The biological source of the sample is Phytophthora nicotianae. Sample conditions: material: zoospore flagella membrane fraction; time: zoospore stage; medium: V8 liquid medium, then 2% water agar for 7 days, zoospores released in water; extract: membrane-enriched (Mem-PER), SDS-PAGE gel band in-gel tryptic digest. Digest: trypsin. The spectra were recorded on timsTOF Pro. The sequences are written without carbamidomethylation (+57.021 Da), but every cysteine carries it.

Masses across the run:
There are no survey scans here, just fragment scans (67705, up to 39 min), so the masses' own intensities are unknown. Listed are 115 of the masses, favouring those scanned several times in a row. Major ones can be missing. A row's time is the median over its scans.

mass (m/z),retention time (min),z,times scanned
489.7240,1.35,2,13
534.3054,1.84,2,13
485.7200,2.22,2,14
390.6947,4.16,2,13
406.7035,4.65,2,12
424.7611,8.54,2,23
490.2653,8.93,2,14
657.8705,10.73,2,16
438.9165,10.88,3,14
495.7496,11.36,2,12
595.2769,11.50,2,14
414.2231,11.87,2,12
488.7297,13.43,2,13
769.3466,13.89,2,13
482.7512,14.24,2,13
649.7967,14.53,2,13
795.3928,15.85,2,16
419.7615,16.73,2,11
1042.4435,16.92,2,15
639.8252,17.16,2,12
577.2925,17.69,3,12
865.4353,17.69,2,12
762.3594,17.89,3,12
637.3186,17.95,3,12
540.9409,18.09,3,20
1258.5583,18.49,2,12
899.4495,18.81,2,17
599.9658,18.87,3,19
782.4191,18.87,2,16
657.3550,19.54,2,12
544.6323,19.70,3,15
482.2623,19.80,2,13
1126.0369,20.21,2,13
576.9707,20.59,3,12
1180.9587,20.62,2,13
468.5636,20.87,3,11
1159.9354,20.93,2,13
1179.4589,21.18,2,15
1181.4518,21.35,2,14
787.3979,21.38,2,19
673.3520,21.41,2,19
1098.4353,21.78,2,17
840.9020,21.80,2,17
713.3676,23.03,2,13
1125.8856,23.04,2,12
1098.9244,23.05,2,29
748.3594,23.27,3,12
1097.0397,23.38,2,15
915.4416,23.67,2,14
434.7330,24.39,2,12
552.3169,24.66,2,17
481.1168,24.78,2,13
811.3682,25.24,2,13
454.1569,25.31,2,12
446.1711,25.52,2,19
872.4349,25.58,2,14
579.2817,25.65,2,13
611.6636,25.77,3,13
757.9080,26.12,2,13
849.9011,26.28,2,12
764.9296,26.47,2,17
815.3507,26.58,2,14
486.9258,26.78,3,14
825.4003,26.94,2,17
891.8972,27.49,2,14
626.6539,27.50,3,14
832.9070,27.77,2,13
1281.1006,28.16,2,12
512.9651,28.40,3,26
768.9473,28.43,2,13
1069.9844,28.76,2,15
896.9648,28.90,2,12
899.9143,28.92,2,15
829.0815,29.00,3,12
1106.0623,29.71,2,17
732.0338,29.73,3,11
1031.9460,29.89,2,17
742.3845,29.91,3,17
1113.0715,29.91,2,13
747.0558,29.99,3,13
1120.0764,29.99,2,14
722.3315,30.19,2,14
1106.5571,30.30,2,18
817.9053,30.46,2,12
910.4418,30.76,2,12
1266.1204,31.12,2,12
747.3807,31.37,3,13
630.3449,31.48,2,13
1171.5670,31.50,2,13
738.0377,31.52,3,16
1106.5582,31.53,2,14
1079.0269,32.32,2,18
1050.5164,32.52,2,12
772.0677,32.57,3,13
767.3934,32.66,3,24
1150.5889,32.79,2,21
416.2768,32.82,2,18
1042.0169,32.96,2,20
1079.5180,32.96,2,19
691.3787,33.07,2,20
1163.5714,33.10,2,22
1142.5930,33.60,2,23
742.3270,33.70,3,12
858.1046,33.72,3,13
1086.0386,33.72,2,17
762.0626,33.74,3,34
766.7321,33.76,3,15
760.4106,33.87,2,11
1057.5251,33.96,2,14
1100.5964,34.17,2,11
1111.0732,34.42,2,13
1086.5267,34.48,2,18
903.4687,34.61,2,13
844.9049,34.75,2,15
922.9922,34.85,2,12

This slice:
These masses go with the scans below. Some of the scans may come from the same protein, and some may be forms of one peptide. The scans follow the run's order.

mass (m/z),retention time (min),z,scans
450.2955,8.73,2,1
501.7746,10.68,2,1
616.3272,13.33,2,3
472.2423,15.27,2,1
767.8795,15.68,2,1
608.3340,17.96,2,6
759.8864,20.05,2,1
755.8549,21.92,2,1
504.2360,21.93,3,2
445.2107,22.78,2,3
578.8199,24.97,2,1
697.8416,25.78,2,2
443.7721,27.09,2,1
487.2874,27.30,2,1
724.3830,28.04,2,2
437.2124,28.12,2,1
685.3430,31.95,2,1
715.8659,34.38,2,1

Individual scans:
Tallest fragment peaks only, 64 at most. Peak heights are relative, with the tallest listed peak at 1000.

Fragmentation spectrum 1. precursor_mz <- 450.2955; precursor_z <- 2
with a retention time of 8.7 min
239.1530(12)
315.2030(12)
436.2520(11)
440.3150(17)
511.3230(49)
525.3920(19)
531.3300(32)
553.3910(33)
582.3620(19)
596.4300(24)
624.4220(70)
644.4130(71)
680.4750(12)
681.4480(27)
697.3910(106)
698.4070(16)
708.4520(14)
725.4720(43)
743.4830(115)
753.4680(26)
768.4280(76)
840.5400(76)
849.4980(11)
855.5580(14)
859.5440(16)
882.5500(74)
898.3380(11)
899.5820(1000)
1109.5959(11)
Suggested sequence: RVIALATR
How sure: likely
Alternative assignments: RVLALATR (long shot)
Leucine and isoleucine cannot be told apart here.
Source protein: Cation-transporting P-type ATPase N-terminal domain-containing protein (L917_19802, W2K3C8)
Marked peaks (top candidate): 899.5820 p+, 743.4830 y7+, 644.4130 y6+, 624.4220 b6+, 725.4720 b7+, 553.3910 b5+, 531.3300 y5+, 596.4300 a6+, 525.3920 a5+, 708.4520 b7-NH3+, 239.1530 b2-NH3+

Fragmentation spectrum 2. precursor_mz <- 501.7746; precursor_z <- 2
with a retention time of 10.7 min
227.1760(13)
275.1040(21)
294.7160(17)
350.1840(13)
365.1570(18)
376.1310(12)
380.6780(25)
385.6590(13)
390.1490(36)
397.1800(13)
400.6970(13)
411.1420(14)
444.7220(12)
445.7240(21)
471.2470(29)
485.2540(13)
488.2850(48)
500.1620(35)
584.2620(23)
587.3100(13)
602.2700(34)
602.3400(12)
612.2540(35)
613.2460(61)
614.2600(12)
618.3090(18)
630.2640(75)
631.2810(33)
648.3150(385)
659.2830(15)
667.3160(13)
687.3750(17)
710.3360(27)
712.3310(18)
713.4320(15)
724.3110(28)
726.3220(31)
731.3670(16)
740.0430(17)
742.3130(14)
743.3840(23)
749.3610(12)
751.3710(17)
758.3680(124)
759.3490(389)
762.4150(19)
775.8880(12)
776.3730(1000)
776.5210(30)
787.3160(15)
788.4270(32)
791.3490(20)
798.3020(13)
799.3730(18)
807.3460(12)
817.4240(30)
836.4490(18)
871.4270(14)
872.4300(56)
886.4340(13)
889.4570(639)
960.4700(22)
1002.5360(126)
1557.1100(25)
Suggested sequence: ILQCNNLK
How sure: near certain
Source protein: Cation-transporting P-type ATPase N-terminal domain-containing protein (L917_19802, W2K3C8)
Marked peaks: 776.3730 y6+, 889.4570 y7+, 759.3490 y6-NH3+, 648.3150 y5+, 1002.5360 p+, 872.4300 y7-NH3+, 488.2850 y4+, 726.3220 b6-NH3+, 227.1760 b2+

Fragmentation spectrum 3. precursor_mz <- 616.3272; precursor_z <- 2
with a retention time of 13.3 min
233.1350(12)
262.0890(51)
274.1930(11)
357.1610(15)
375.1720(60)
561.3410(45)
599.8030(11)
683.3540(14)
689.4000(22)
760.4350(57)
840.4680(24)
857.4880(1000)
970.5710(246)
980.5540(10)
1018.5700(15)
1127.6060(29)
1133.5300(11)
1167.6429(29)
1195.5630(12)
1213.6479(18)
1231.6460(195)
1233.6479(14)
Suggested sequence: NM(ox)LPAQSTVVR
How sure: near certain
Source protein: Cation-transporting P-type ATPase N-terminal domain-containing protein (L917_19802, W2K3C8)
Marked peaks: 857.4880 y8+, 970.5710 y9+, 1231.6460 p+, 375.1720 b3+, 760.4350 y7+, 262.0890 b2+, 561.3410 y5+, 840.4680 y8-NH3+, 689.4000 y6+, 357.1610 b3-H2O+, 274.1930 y2+

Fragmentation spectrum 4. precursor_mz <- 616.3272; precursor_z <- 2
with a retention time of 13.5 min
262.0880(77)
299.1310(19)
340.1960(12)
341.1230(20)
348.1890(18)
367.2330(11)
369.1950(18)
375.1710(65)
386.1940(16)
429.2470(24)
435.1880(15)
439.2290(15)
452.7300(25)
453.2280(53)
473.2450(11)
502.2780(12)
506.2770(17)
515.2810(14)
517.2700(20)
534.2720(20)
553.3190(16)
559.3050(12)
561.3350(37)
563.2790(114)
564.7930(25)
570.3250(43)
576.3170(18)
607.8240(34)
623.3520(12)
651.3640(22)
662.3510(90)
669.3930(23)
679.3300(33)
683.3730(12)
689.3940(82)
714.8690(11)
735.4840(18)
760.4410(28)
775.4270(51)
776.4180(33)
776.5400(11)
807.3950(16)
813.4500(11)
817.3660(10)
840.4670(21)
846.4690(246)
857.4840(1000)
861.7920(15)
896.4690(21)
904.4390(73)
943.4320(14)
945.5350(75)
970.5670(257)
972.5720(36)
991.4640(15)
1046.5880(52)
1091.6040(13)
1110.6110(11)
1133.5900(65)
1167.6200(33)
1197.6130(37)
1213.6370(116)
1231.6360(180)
Same precursor as scan 3 and at about the same time. Recurring here: scan 3's b2+, b3+, y5+, y6+, y8+ and y9+.
Suggested sequence: NM(ox)LPAQSTVVR
How sure: near certain
Source protein: Cation-transporting P-type ATPase N-terminal domain-containing protein (L917_19802, W2K3C8)
Marked peaks: 857.4840 y8+, 970.5670 y9+, 689.3940 y6+, 262.0880 b2+, 375.1710 b3+, 561.3350 y5+, 429.2470 y8++, 559.3050 y10++

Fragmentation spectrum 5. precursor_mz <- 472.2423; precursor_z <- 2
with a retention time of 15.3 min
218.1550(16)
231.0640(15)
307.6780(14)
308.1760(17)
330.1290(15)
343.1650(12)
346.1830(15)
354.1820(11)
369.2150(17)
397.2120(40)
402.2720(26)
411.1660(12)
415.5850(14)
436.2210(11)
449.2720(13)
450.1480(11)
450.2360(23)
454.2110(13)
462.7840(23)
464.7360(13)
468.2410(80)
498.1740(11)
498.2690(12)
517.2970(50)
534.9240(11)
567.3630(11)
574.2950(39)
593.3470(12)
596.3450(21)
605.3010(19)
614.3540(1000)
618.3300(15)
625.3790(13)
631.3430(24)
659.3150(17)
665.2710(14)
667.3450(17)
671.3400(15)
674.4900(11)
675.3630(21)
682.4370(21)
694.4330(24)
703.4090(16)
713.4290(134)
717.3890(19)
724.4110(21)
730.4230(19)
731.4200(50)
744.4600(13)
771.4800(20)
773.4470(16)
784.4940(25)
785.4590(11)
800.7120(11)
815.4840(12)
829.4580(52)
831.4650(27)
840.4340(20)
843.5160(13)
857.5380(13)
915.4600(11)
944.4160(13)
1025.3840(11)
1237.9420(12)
Suggested sequence: DDVPDAIAK
How sure: near certain
Source protein: Cation-transporting P-type ATPase N-terminal domain-containing protein (L917_19802, W2K3C8)
Marked peaks: 614.3540 y6+, 713.4290 y7+, 517.2970 y5+, 397.2120 int. PDAI, 402.2720 y4+, 596.3450 y6-H2O+, 330.1290 b3+, 231.0640 b2+, 307.6780 y6++

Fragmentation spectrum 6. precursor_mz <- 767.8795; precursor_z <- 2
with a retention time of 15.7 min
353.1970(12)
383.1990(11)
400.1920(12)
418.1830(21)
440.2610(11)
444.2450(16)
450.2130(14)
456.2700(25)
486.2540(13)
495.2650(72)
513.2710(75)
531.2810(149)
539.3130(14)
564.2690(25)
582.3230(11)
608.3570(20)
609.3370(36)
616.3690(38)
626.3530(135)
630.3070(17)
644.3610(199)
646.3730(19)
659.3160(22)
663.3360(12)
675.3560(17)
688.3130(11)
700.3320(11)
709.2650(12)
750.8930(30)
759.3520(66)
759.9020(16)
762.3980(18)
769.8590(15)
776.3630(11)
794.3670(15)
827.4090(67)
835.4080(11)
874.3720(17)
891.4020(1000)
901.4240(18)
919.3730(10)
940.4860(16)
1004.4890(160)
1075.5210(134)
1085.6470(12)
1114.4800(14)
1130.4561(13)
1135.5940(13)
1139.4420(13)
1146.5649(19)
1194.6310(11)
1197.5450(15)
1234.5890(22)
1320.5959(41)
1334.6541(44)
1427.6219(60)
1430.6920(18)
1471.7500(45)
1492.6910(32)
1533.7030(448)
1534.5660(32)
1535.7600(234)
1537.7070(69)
Suggested sequence: LSTSAALPETNM(ox)QR
How sure: very likely
Source protein: Cation-transporting P-type ATPase N-terminal domain-containing protein (L917_19802, W2K3C8)
Marked peaks: 891.4020 y7+, 644.3610 b7+, 1004.4890 y8+, 531.2810 b6+, 626.3530 b7-H2O+, 1075.5210 y9+, 513.2710 b6-H2O+, 827.4090 y7-CH4SO+, 1334.6541 y12+, 616.3690 a7+, 659.3160 y12-NH3++, 1146.5649 y10+, 874.3720 y7-NH3+, 940.4860 y8-CH4SO+, 450.2130 y3+

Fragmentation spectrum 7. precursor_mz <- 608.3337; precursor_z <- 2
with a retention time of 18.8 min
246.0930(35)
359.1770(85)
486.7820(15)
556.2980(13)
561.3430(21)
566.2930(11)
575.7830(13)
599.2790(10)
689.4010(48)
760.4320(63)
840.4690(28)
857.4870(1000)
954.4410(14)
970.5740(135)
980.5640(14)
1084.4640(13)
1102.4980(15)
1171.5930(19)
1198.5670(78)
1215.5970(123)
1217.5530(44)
Against scan 3, the neutral mass is about 15.99 Da lighter. The peaks in common include that scan's y5+, y6+, y7+, y8+ and y9+. Shifted by that mass: scan 3's b3+ to 359.1770.
Suggested sequence: NMLPAQSTVVR
How sure: near certain
Source protein: Cation-transporting P-type ATPase N-terminal domain-containing protein (L917_19802, W2K3C8)
Marked peaks: 857.4870 y8+, 970.5740 y9+, 359.1770 b3+, 760.4320 y7+, 689.4010 y6+, 246.0930 b2+, 840.4690 y8-NH3+, 561.3430 y5+

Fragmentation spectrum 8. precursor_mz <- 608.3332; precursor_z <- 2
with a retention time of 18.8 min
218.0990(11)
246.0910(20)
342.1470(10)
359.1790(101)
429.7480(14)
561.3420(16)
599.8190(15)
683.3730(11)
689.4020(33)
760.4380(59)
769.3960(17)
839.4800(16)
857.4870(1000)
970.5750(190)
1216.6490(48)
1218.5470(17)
The same precursor as scan 7 and at about the same time. Shared peaks include that scan's b2+, b3+, y5+, y6+, y7+, y8+ and y9+.
Suggested sequence: NMLPAQSTVVR
How sure: near certain
Source protein: Cation-transporting P-type ATPase N-terminal domain-containing protein (L917_19802, W2K3C8)
Marked peaks: 857.4870 y8+, 970.5750 y9+, 359.1790 b3+, 760.4380 y7+, 689.4020 y6+, 246.0910 b2+, 839.4800 y8-H2O+, 561.3420 y5+, 599.8190 p-NH3++, 218.0990 a2+, 342.1470 b3-NH3+

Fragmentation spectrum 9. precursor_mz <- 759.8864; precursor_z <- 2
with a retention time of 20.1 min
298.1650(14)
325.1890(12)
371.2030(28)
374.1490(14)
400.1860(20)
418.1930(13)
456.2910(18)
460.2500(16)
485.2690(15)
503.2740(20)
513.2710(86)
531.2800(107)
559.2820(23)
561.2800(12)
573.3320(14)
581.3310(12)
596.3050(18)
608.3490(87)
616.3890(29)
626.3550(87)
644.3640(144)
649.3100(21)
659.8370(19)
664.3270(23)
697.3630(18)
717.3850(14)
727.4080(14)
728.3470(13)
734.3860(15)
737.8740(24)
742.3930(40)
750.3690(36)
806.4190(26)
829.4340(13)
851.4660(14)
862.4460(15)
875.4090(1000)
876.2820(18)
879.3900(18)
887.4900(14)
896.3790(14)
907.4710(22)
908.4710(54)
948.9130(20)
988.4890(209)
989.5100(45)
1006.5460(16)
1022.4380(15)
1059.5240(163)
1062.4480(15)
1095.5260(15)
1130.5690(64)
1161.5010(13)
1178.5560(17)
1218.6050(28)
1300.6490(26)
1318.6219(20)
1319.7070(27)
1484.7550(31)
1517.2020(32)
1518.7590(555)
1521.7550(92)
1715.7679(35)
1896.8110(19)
Against scan 6, the neutral mass is about 15.99 Da lighter. The peaks in common include that scan's b6+ and b7+. Shifted by that mass: scan 6's y7+ to 875.4090, y8+ to 988.4890, y9+ to 1059.5240, y10+ to 1130.5690.
Suggested sequence: LSTSAALPETNMQR
How sure: very likely
Source protein: Cation-transporting P-type ATPase N-terminal domain-containing protein (L917_19802, W2K3C8)
Marked peaks: 875.4090 y7+, 1518.7590 p+, 988.4890 y8+, 1059.5240 y9+, 644.3640 b7+, 531.2800 b6+, 626.3550 b7-H2O+, 513.2710 b6-H2O+, 1130.5690 y10+, 1300.6490 y12-H2O+, 649.3100 y5+, 374.1490 int. NMQ

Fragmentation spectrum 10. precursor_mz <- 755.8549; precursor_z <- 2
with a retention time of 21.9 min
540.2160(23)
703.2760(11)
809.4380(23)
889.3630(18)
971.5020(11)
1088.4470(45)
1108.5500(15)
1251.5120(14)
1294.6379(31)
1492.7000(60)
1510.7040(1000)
Suggested sequence: SEGEHYWQAYIK
How sure: very likely
Source protein: Cation-transporting P-type ATPase N-terminal domain-containing protein (L917_19802, W2K3C8)
Marked peaks: 1510.7040 p+, 1088.4470 b9+, 1294.6379 y10+, 889.3630 b7+, 1108.5500 y8+, 1251.5120 b10+, 703.2760 b6+, 971.5020 y7+

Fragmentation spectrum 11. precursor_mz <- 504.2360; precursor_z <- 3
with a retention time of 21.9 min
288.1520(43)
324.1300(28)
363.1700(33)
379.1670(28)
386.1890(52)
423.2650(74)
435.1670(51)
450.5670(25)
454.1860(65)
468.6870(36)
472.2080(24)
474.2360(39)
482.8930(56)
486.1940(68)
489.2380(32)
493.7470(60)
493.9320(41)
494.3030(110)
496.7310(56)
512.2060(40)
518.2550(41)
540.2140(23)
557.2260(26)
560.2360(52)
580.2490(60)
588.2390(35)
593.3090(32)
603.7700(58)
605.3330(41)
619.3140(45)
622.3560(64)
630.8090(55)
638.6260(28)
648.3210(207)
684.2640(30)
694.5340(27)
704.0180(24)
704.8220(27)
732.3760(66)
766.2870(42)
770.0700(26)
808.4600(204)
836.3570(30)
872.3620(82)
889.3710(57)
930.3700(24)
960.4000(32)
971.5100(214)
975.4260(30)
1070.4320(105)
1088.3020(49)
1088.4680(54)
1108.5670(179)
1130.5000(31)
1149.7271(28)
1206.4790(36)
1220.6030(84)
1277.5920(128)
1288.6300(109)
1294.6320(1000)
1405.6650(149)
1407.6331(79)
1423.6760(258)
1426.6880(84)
Same neutral mass as scan 10, at another charge and at about the same time. Shared peaks include scan 10's b7+, b9+, y7+, y8+ and y10+.
Suggested sequence: SEGEHYWQAYIK
How sure: near certain
Source protein: Cation-transporting P-type ATPase N-terminal domain-containing protein (L917_19802, W2K3C8)
Marked peaks: 1294.6320 y10+, 1423.6760 y11+, 971.5100 y7+, 808.4600 y6+, 1108.5670 y8+, 1405.6650 y11-H2O+, 1277.5920 y10-NH3+, 494.3030 y4+, 1070.4320 b9-H2O+, 1220.6030 y9-NH3+, 423.2650 y3+, 622.3560 y5+, 889.3710 b7+, 1088.4680 b9+, 386.1890 int. WQA, 619.3140 y9++, 605.3330 y5-NH3+, 363.1700 int. QAY, 540.2140 b5+

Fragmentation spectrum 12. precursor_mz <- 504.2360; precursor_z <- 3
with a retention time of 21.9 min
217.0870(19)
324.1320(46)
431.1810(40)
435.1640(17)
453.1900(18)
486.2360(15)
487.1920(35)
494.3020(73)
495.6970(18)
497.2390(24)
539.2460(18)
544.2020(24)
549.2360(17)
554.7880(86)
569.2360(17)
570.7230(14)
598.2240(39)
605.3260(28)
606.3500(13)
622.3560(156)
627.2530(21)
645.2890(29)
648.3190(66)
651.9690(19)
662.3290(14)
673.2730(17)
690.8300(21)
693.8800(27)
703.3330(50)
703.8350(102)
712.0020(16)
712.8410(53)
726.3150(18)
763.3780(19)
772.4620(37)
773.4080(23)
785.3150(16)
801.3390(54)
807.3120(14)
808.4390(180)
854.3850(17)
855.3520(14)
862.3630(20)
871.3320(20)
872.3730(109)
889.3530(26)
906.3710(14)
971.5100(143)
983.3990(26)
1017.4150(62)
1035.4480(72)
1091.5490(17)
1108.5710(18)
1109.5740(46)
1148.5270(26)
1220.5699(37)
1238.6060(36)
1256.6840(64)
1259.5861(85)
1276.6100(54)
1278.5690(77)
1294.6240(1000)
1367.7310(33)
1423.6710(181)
The same precursor as scan 11 and at about the same time. The peaks in common include that scan's b7+, y4+, y5+, y7+, y8+, y10+ and y11+.
Suggested sequence: SEGEHYWQAYIK
How sure: near certain
Source protein: Cation-transporting P-type ATPase N-terminal domain-containing protein (L917_19802, W2K3C8)
Marked peaks: 1294.6240 y10+, 1423.6710 y11+, 808.4390 y6+, 622.3560 y5+, 971.5100 y7+, 703.8350 y11-NH3++, 554.7880 y8++, 494.3020 y4+, 1017.4150 b8+, 1276.6100 y10-H2O+, 703.3330 y11-H2O++, 324.1320 int. GEH, 1220.5699 y9-NH3+, 605.3260 y5-NH3+, 889.3530 b7+, 871.3320 b7-H2O+, 217.0870 b2+, 1108.5710 y8+, 1091.5490 y8-NH3+

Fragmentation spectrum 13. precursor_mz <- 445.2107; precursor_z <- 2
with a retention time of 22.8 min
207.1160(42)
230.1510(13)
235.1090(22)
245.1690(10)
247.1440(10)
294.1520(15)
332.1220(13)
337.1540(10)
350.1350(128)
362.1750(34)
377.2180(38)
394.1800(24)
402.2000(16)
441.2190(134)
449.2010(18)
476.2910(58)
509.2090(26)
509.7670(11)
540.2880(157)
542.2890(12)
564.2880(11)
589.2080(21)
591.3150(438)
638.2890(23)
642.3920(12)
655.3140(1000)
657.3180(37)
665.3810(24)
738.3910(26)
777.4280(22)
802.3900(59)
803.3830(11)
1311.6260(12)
Suggested sequence: SFDVFM(ox)K
How sure: near certain
Source protein: Cation-transporting P-type ATPase N-terminal domain-containing protein (L917_19802, W2K3C8)
Marked peaks: 655.3140 y5+, 591.3150 y5-CH4SO+, 540.2880 y4+, 441.2190 y3+, 350.1350 b3+, 802.3900 y6+, 476.2910 y4-CH4SO+, 207.1160 a2+, 377.2180 y3-CH4SO+, 362.1750 int. FDV, 738.3910 y6-CH4SO+, 509.2090 int. DVFM(ox), 394.1800 int. VFM(ox), 638.2890 y5-NH3+, 235.1090 b2+, 449.2010 b4+, 294.1520 y2+, 230.1510 y2-CH4SO+, 332.1220 b3-H2O+, 247.1440 int. VF

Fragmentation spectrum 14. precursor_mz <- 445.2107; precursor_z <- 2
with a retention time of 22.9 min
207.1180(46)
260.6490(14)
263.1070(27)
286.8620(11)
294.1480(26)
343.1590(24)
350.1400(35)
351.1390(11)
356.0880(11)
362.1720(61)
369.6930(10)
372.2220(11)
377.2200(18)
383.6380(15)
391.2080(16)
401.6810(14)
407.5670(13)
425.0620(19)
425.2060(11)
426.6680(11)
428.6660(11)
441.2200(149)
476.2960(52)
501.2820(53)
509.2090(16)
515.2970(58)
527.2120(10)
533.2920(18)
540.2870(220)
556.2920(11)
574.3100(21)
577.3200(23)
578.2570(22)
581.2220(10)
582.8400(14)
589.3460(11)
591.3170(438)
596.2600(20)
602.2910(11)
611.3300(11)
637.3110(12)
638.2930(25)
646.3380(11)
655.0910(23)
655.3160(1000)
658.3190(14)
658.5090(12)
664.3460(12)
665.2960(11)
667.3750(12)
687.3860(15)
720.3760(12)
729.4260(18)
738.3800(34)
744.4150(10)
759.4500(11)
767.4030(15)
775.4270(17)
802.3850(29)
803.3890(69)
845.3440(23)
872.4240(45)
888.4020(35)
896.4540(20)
Same precursor as scan 13 and at about the same time. Shared peaks include that scan's b3+, y2+, y3+, y4+, y5+ and y6+.
Suggested sequence: SFDVFM(ox)K
How sure: near certain
Source protein: Cation-transporting P-type ATPase N-terminal domain-containing protein (L917_19802, W2K3C8)
Marked peaks: 655.3160 y5+, 591.3170 y5-CH4SO+, 540.2870 y4+, 441.2200 y3+, 362.1720 int. FDV, 207.1180 a2+, 350.1400 b3+, 802.3850 y6+, 294.1480 y2+, 638.2930 y5-NH3+, 578.2570 b5-H2O+, 377.2200 y3-CH4SO+, 509.2090 int. DVFM(ox), 637.3110 y5-H2O+

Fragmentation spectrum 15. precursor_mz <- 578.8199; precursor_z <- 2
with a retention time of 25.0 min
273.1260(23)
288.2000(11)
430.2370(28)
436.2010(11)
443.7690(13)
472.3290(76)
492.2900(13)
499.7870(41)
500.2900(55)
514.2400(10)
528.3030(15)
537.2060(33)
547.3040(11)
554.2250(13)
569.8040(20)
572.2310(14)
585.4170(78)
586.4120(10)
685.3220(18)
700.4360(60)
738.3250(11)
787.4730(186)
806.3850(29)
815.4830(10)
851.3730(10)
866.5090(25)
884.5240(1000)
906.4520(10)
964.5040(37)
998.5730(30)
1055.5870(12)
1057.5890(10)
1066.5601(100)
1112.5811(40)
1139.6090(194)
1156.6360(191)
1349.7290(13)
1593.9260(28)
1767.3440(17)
Suggested sequence: TGNPSDIALLR
How sure: near certain
Source protein: Cation-transporting P-type ATPase N-terminal domain-containing protein (L917_19802, W2K3C8)
Marked peaks: 884.5240 y8+, 1156.6360 p+, 787.4730 y7+, 585.4170 y5+, 472.3290 y4+, 700.4360 y6+, 499.7870 y9++, 964.5040 b10-H2O+, 998.5730 y9+, 866.5090 y8-H2O+, 273.1260 b3+, 569.8040 p-H2O++, 685.3220 b7+, 528.3030 y10++, 572.2310 b6+, 554.2250 b6-H2O+, 1055.5870 y10+, 288.2000 y2+

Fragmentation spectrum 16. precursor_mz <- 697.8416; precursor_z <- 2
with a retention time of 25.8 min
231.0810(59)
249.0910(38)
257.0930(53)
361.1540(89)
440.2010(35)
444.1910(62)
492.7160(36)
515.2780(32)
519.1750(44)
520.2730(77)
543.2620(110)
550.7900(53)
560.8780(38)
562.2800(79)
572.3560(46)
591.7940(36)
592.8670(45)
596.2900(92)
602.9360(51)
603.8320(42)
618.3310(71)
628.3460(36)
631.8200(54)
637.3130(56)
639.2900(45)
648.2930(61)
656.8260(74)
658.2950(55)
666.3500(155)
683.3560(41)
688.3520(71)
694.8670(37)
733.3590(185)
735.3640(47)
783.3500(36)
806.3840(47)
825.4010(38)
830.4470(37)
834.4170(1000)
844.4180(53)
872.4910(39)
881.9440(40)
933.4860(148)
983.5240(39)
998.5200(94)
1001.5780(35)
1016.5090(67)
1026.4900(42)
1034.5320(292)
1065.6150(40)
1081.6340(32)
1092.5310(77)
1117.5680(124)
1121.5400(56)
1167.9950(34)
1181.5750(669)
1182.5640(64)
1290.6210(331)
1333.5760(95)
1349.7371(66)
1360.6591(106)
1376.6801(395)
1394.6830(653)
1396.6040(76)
Suggested sequence: NVM(ox)TVTDVWTGR
How sure: near certain
Source protein: Cation-transporting P-type ATPase N-terminal domain-containing protein (L917_19802, W2K3C8)
Marked peaks: 834.4170 y7+, 1181.5750 y10+, 1394.6830 p+, 1034.5320 y9+, 733.3590 y6+, 933.4860 y8+, 1117.5680 y10-CH4SO+, 543.2620 b5-H2O+, 361.1540 b3+, 618.3310 y5+, 1016.5090 y9-H2O+, 444.1910 b4-H2O+, 631.8200 y11-H2O++

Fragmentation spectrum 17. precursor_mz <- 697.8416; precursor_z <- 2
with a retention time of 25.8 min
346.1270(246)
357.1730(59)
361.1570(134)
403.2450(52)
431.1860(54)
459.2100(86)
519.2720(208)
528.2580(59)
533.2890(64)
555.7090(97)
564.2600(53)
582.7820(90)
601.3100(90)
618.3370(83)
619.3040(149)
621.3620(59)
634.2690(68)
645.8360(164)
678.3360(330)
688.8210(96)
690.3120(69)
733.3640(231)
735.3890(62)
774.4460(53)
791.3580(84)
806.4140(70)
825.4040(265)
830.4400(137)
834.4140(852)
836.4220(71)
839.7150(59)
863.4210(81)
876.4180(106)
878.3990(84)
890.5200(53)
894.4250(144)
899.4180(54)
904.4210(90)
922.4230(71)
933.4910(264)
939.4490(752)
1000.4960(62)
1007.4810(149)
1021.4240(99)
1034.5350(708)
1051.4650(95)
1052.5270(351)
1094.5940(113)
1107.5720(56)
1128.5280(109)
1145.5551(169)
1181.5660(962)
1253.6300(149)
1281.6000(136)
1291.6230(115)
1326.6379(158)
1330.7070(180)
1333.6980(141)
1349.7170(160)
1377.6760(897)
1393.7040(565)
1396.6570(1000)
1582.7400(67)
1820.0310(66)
The same precursor as scan 16 and at about the same time. Recurring here: scan 16's b3+, y5+, y6+, y7+, y8+, y9+ and y10+.
Suggested sequence: NVM(ox)TVTDVWTGR
How sure: near certain
Source protein: Cation-transporting P-type ATPase N-terminal domain-containing protein (L917_19802, W2K3C8)
Marked peaks: 1181.5660 y10+, 834.4140 y7+, 1034.5350 y9+, 933.4910 y8+, 733.3640 y6+, 519.2720 y4+, 1145.5551 b10-H2O+, 361.1570 b3+, 876.4180 b8+, 582.7820 y10-NH3++, 601.3100 y5-NH3+, 618.3370 y5+

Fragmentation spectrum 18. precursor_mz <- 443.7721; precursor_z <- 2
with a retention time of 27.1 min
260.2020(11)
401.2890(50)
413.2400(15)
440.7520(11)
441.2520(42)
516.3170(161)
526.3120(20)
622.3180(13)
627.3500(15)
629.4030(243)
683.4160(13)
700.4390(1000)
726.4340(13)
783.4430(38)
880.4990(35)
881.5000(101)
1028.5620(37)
Suggested sequence: SVALDIIR
How sure: near certain
Source protein: Cation-transporting P-type ATPase N-terminal domain-containing protein (L917_19802, W2K3C8)
Marked peaks: 700.4390 y6+, 629.4030 y5+, 516.3170 y4+, 401.2890 y3+, 413.2400 int. ALDI, 683.4160 y6-NH3+

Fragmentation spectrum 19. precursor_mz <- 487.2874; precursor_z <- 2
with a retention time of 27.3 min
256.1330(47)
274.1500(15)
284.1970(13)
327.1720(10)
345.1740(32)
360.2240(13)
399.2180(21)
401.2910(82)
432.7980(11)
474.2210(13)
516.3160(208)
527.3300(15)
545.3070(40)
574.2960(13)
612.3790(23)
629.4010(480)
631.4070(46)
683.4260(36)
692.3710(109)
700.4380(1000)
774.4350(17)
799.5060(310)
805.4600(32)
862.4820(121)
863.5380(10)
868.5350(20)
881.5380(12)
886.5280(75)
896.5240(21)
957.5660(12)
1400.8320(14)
Compared with scan 18, the neutral mass is about 87.03 Da heavier. The peaks in common include that scan's y3+, y4+, y5+ and y6+.
Suggested sequence: SSVALDIIR
How sure: near certain
Source protein: Cation-transporting P-type ATPase N-terminal domain-containing protein (L917_19802, W2K3C8)
Marked peaks: 700.4380 y6+, 629.4010 y5+, 799.5060 y7+, 516.3160 y4+, 401.2910 y3+, 256.1330 b3-H2O+, 345.1740 b4+, 612.3790 y5-NH3+, 868.5350 y8-H2O+, 284.1970 int. VAL

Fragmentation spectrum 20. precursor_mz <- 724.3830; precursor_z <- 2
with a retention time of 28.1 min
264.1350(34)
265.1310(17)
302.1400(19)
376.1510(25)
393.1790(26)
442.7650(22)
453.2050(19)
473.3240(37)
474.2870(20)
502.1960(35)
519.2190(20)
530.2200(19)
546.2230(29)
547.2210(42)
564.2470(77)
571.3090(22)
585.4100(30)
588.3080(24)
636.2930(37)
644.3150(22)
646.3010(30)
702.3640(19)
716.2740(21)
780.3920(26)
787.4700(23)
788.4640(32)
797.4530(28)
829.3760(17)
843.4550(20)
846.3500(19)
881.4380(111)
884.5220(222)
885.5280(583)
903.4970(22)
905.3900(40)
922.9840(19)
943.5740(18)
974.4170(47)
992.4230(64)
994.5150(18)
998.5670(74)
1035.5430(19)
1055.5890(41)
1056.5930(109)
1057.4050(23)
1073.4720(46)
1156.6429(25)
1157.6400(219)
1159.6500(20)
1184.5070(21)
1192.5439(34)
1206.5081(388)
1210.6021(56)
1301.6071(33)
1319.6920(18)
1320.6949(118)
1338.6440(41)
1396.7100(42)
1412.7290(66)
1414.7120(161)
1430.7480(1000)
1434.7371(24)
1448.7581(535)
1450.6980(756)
Compared with scan 15, this peptide measures about 291.13 Da heavier. Shared peaks include scan 15's y5+, y7+, y8+, y9+ and y10+. Moved by the same mass: that scan's b3+ to 564.2470 (b5+ here).
Suggested sequence: QYTGNPSDIALLR
How sure: very likely
Source protein: Cation-transporting P-type ATPase N-terminal domain-containing protein (L917_19802, W2K3C8)
Marked peaks: 884.5220 y8+, 564.2470 b5+, 998.5670 y9+, 547.2210 b5-NH3+, 1055.5890 y10+, 264.1350 a2+, 585.4100 y5+, 393.1790 b3+, 1156.6429 y11+, 376.1510 b3-NH3+, 787.4700 y7+, 442.7650 y8++, 1319.6920 y12+

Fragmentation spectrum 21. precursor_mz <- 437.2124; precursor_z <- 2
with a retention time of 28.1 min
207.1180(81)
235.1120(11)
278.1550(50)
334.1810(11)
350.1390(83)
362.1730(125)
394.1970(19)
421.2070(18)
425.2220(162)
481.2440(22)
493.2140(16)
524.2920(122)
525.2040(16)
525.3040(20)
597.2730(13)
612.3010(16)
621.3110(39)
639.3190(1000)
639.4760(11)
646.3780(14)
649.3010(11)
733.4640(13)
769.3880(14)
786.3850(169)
Relative to scan 13, the neutral mass is about 16.00 Da lighter. The peaks in common include scan 13's b2+ and b3+. Moved by the same mass: that scan's y2+ to 278.1550, y3+ to 425.2220, y4+ to 524.2920, y5+ to 639.3190, y6+ to 786.3850.
Suggested sequence: SFDVFMK
How sure: near certain
Source protein: Cation-transporting P-type ATPase N-terminal domain-containing protein (L917_19802, W2K3C8)
Marked peaks: 639.3190 y5+, 786.3850 y6+, 425.2220 y3+, 362.1730 int. FDV, 524.2920 y4+, 350.1390 b3+, 278.1550 y2+, 621.3110 y5-H2O+, 493.2140 int. DVFM, 235.1120 b2+

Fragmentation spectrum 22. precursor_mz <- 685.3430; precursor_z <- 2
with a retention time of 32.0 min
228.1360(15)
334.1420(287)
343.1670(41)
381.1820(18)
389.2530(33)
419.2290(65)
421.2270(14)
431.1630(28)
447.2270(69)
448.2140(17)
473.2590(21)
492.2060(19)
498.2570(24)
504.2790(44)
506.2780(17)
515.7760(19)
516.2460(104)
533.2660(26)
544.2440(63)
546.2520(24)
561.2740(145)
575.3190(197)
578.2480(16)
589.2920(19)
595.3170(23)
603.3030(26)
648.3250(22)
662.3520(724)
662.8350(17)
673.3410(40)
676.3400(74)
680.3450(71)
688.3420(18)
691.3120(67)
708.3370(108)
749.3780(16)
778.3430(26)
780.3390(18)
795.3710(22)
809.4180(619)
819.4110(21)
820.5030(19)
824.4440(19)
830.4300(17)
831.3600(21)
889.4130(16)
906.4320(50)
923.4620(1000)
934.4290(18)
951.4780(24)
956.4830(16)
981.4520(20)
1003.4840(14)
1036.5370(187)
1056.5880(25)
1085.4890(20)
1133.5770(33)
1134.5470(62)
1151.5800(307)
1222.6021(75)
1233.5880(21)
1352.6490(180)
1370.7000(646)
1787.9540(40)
Suggested sequence: FADLNFSADITR
How sure: near certain
Source protein: Cation-transporting P-type ATPase N-terminal domain-containing protein (L917_19802, W2K3C8)
Marked peaks: 923.4620 y8+, 662.3520 y6+, 809.4180 y7+, 1151.5800 y10+, 334.1420 b3+, 575.3190 y5+, 1036.5370 y9+, 561.2740 b5+, 708.3370 b6+, 1222.6021 y11+, 676.3400 p-H2O++, 680.3450 a6+, 447.2270 b4+, 691.3120 b6-NH3+, 419.2290 a4+, 544.2440 b5-NH3+, 1134.5470 y10-NH3+, 906.4320 y8-NH3+, 504.2790 y4+, 1133.5770 y10-H2O+, 389.2530 y3+, 603.3030 y11-NH3++, 778.3430 b7-NH3+, 795.3710 b7+, 228.1360 int. LN

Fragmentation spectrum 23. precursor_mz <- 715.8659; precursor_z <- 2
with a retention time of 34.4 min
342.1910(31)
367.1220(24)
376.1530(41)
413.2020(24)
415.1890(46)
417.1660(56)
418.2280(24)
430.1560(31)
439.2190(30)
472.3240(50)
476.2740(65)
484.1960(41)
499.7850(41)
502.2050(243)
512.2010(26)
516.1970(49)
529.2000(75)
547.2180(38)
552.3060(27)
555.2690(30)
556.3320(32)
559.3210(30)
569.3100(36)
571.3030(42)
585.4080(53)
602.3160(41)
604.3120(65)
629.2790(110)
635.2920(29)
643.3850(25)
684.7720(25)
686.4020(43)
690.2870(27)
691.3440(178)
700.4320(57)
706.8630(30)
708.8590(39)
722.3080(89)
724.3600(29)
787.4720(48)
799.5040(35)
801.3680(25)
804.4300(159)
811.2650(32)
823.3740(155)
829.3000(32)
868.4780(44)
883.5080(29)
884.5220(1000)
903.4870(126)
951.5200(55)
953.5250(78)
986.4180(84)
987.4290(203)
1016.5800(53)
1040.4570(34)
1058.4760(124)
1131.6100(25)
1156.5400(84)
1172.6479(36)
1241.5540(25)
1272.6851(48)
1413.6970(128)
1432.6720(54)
Relative to scan 20, this peptide measures about 17.03 Da lighter. The peaks in common include that scan's y5+, y7+ and y8+. Moved by the same mass: scan 20's b3+ to 376.1530, b5+ to 547.2180.
Suggested sequence: (pyro)-QYTGNPSDIALLR
How sure: near certain
Source protein: Cation-transporting P-type ATPase N-terminal domain-containing protein (L917_19802, W2K3C8)
Marked peaks: 884.5220 y8+, 529.2000 b5-H2O+, 700.4320 y6+, 585.4080 y5+, 472.3240 y4+, 787.4720 y7+, 376.1530 b3+, 499.7850 y9++, 547.2180 b5+, 829.3000 b8-NH3+, 706.8630 p-H2O++, 413.2020 int. PSDI

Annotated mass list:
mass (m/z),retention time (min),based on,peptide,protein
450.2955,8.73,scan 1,RVIALATR (I or L uncertain),Cation-transporting P-type ATPase N-terminal domain-containing protein (W2K3C8)
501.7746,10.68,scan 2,ILQCNNLK,Cation-transporting P-type ATPase N-terminal domain-containing protein (W2K3C8)
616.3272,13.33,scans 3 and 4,NM(ox)LPAQSTVVR,Cation-transporting P-type ATPase N-terminal domain-containing protein (W2K3C8)
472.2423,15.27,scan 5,DDVPDAIAK,Cation-transporting P-type ATPase N-terminal domain-containing protein (W2K3C8)
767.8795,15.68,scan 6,LSTSAALPETNM(ox)QR,Cation-transporting P-type ATPase N-terminal domain-containing protein (W2K3C8)
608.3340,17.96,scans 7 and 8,NMLPAQSTVVR,Cation-transporting P-type ATPase N-terminal domain-containing protein (W2K3C8)
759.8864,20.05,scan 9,LSTSAALPETNMQR,Cation-transporting P-type ATPase N-terminal domain-containing protein (W2K3C8)
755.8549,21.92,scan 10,SEGEHYWQAYIK,Cation-transporting P-type ATPase N-terminal domain-containing protein (W2K3C8)
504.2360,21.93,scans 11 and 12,SEGEHYWQAYIK,Cation-transporting P-type ATPase N-terminal domain-containing protein (W2K3C8)
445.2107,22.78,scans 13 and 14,SFDVFM(ox)K,Cation-transporting P-type ATPase N-terminal domain-containing protein (W2K3C8)
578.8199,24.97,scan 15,TGNPSDIALLR,Cation-transporting P-type ATPase N-terminal domain-containing protein (W2K3C8)
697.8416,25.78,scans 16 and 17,NVM(ox)TVTDVWTGR,Cation-transporting P-type ATPase N-terminal domain-containing protein (W2K3C8)
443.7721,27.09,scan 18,SVALDIIR,Cation-transporting P-type ATPase N-terminal domain-containing protein (W2K3C8)
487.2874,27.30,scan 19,SSVALDIIR,Cation-transporting P-type ATPase N-terminal domain-containing protein (W2K3C8)
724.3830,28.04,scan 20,QYTGNPSDIALLR,Cation-transporting P-type ATPase N-terminal domain-containing protein (W2K3C8)
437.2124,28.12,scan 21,SFDVFMK,Cation-transporting P-type ATPase N-terminal domain-containing protein (W2K3C8)
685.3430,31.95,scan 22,FADLNFSADITR,Cation-transporting P-type ATPase N-terminal domain-containing protein (W2K3C8)
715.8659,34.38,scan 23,(pyro)-QYTGNPSDIALLR,Cation-transporting P-type ATPase N-terminal domain-containing protein (W2K3C8)

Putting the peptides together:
- Scans 1, 2, 3, 4, 5, 6, 7, 8, 9, 10, 11, 12, 13, 14, 15, 16, 17, 18, 19, 20, 21, 22 and 23: 13 peptides of Cation-transporting P-type ATPase N-terminal domain-containing protein (L917_19802, W2K3C8). These scans cover residues 27-47, 166-176, 208-215, 278-291, 392-403, 496-520, 553-559, 603-610 and 645-653 of its 1076 residues.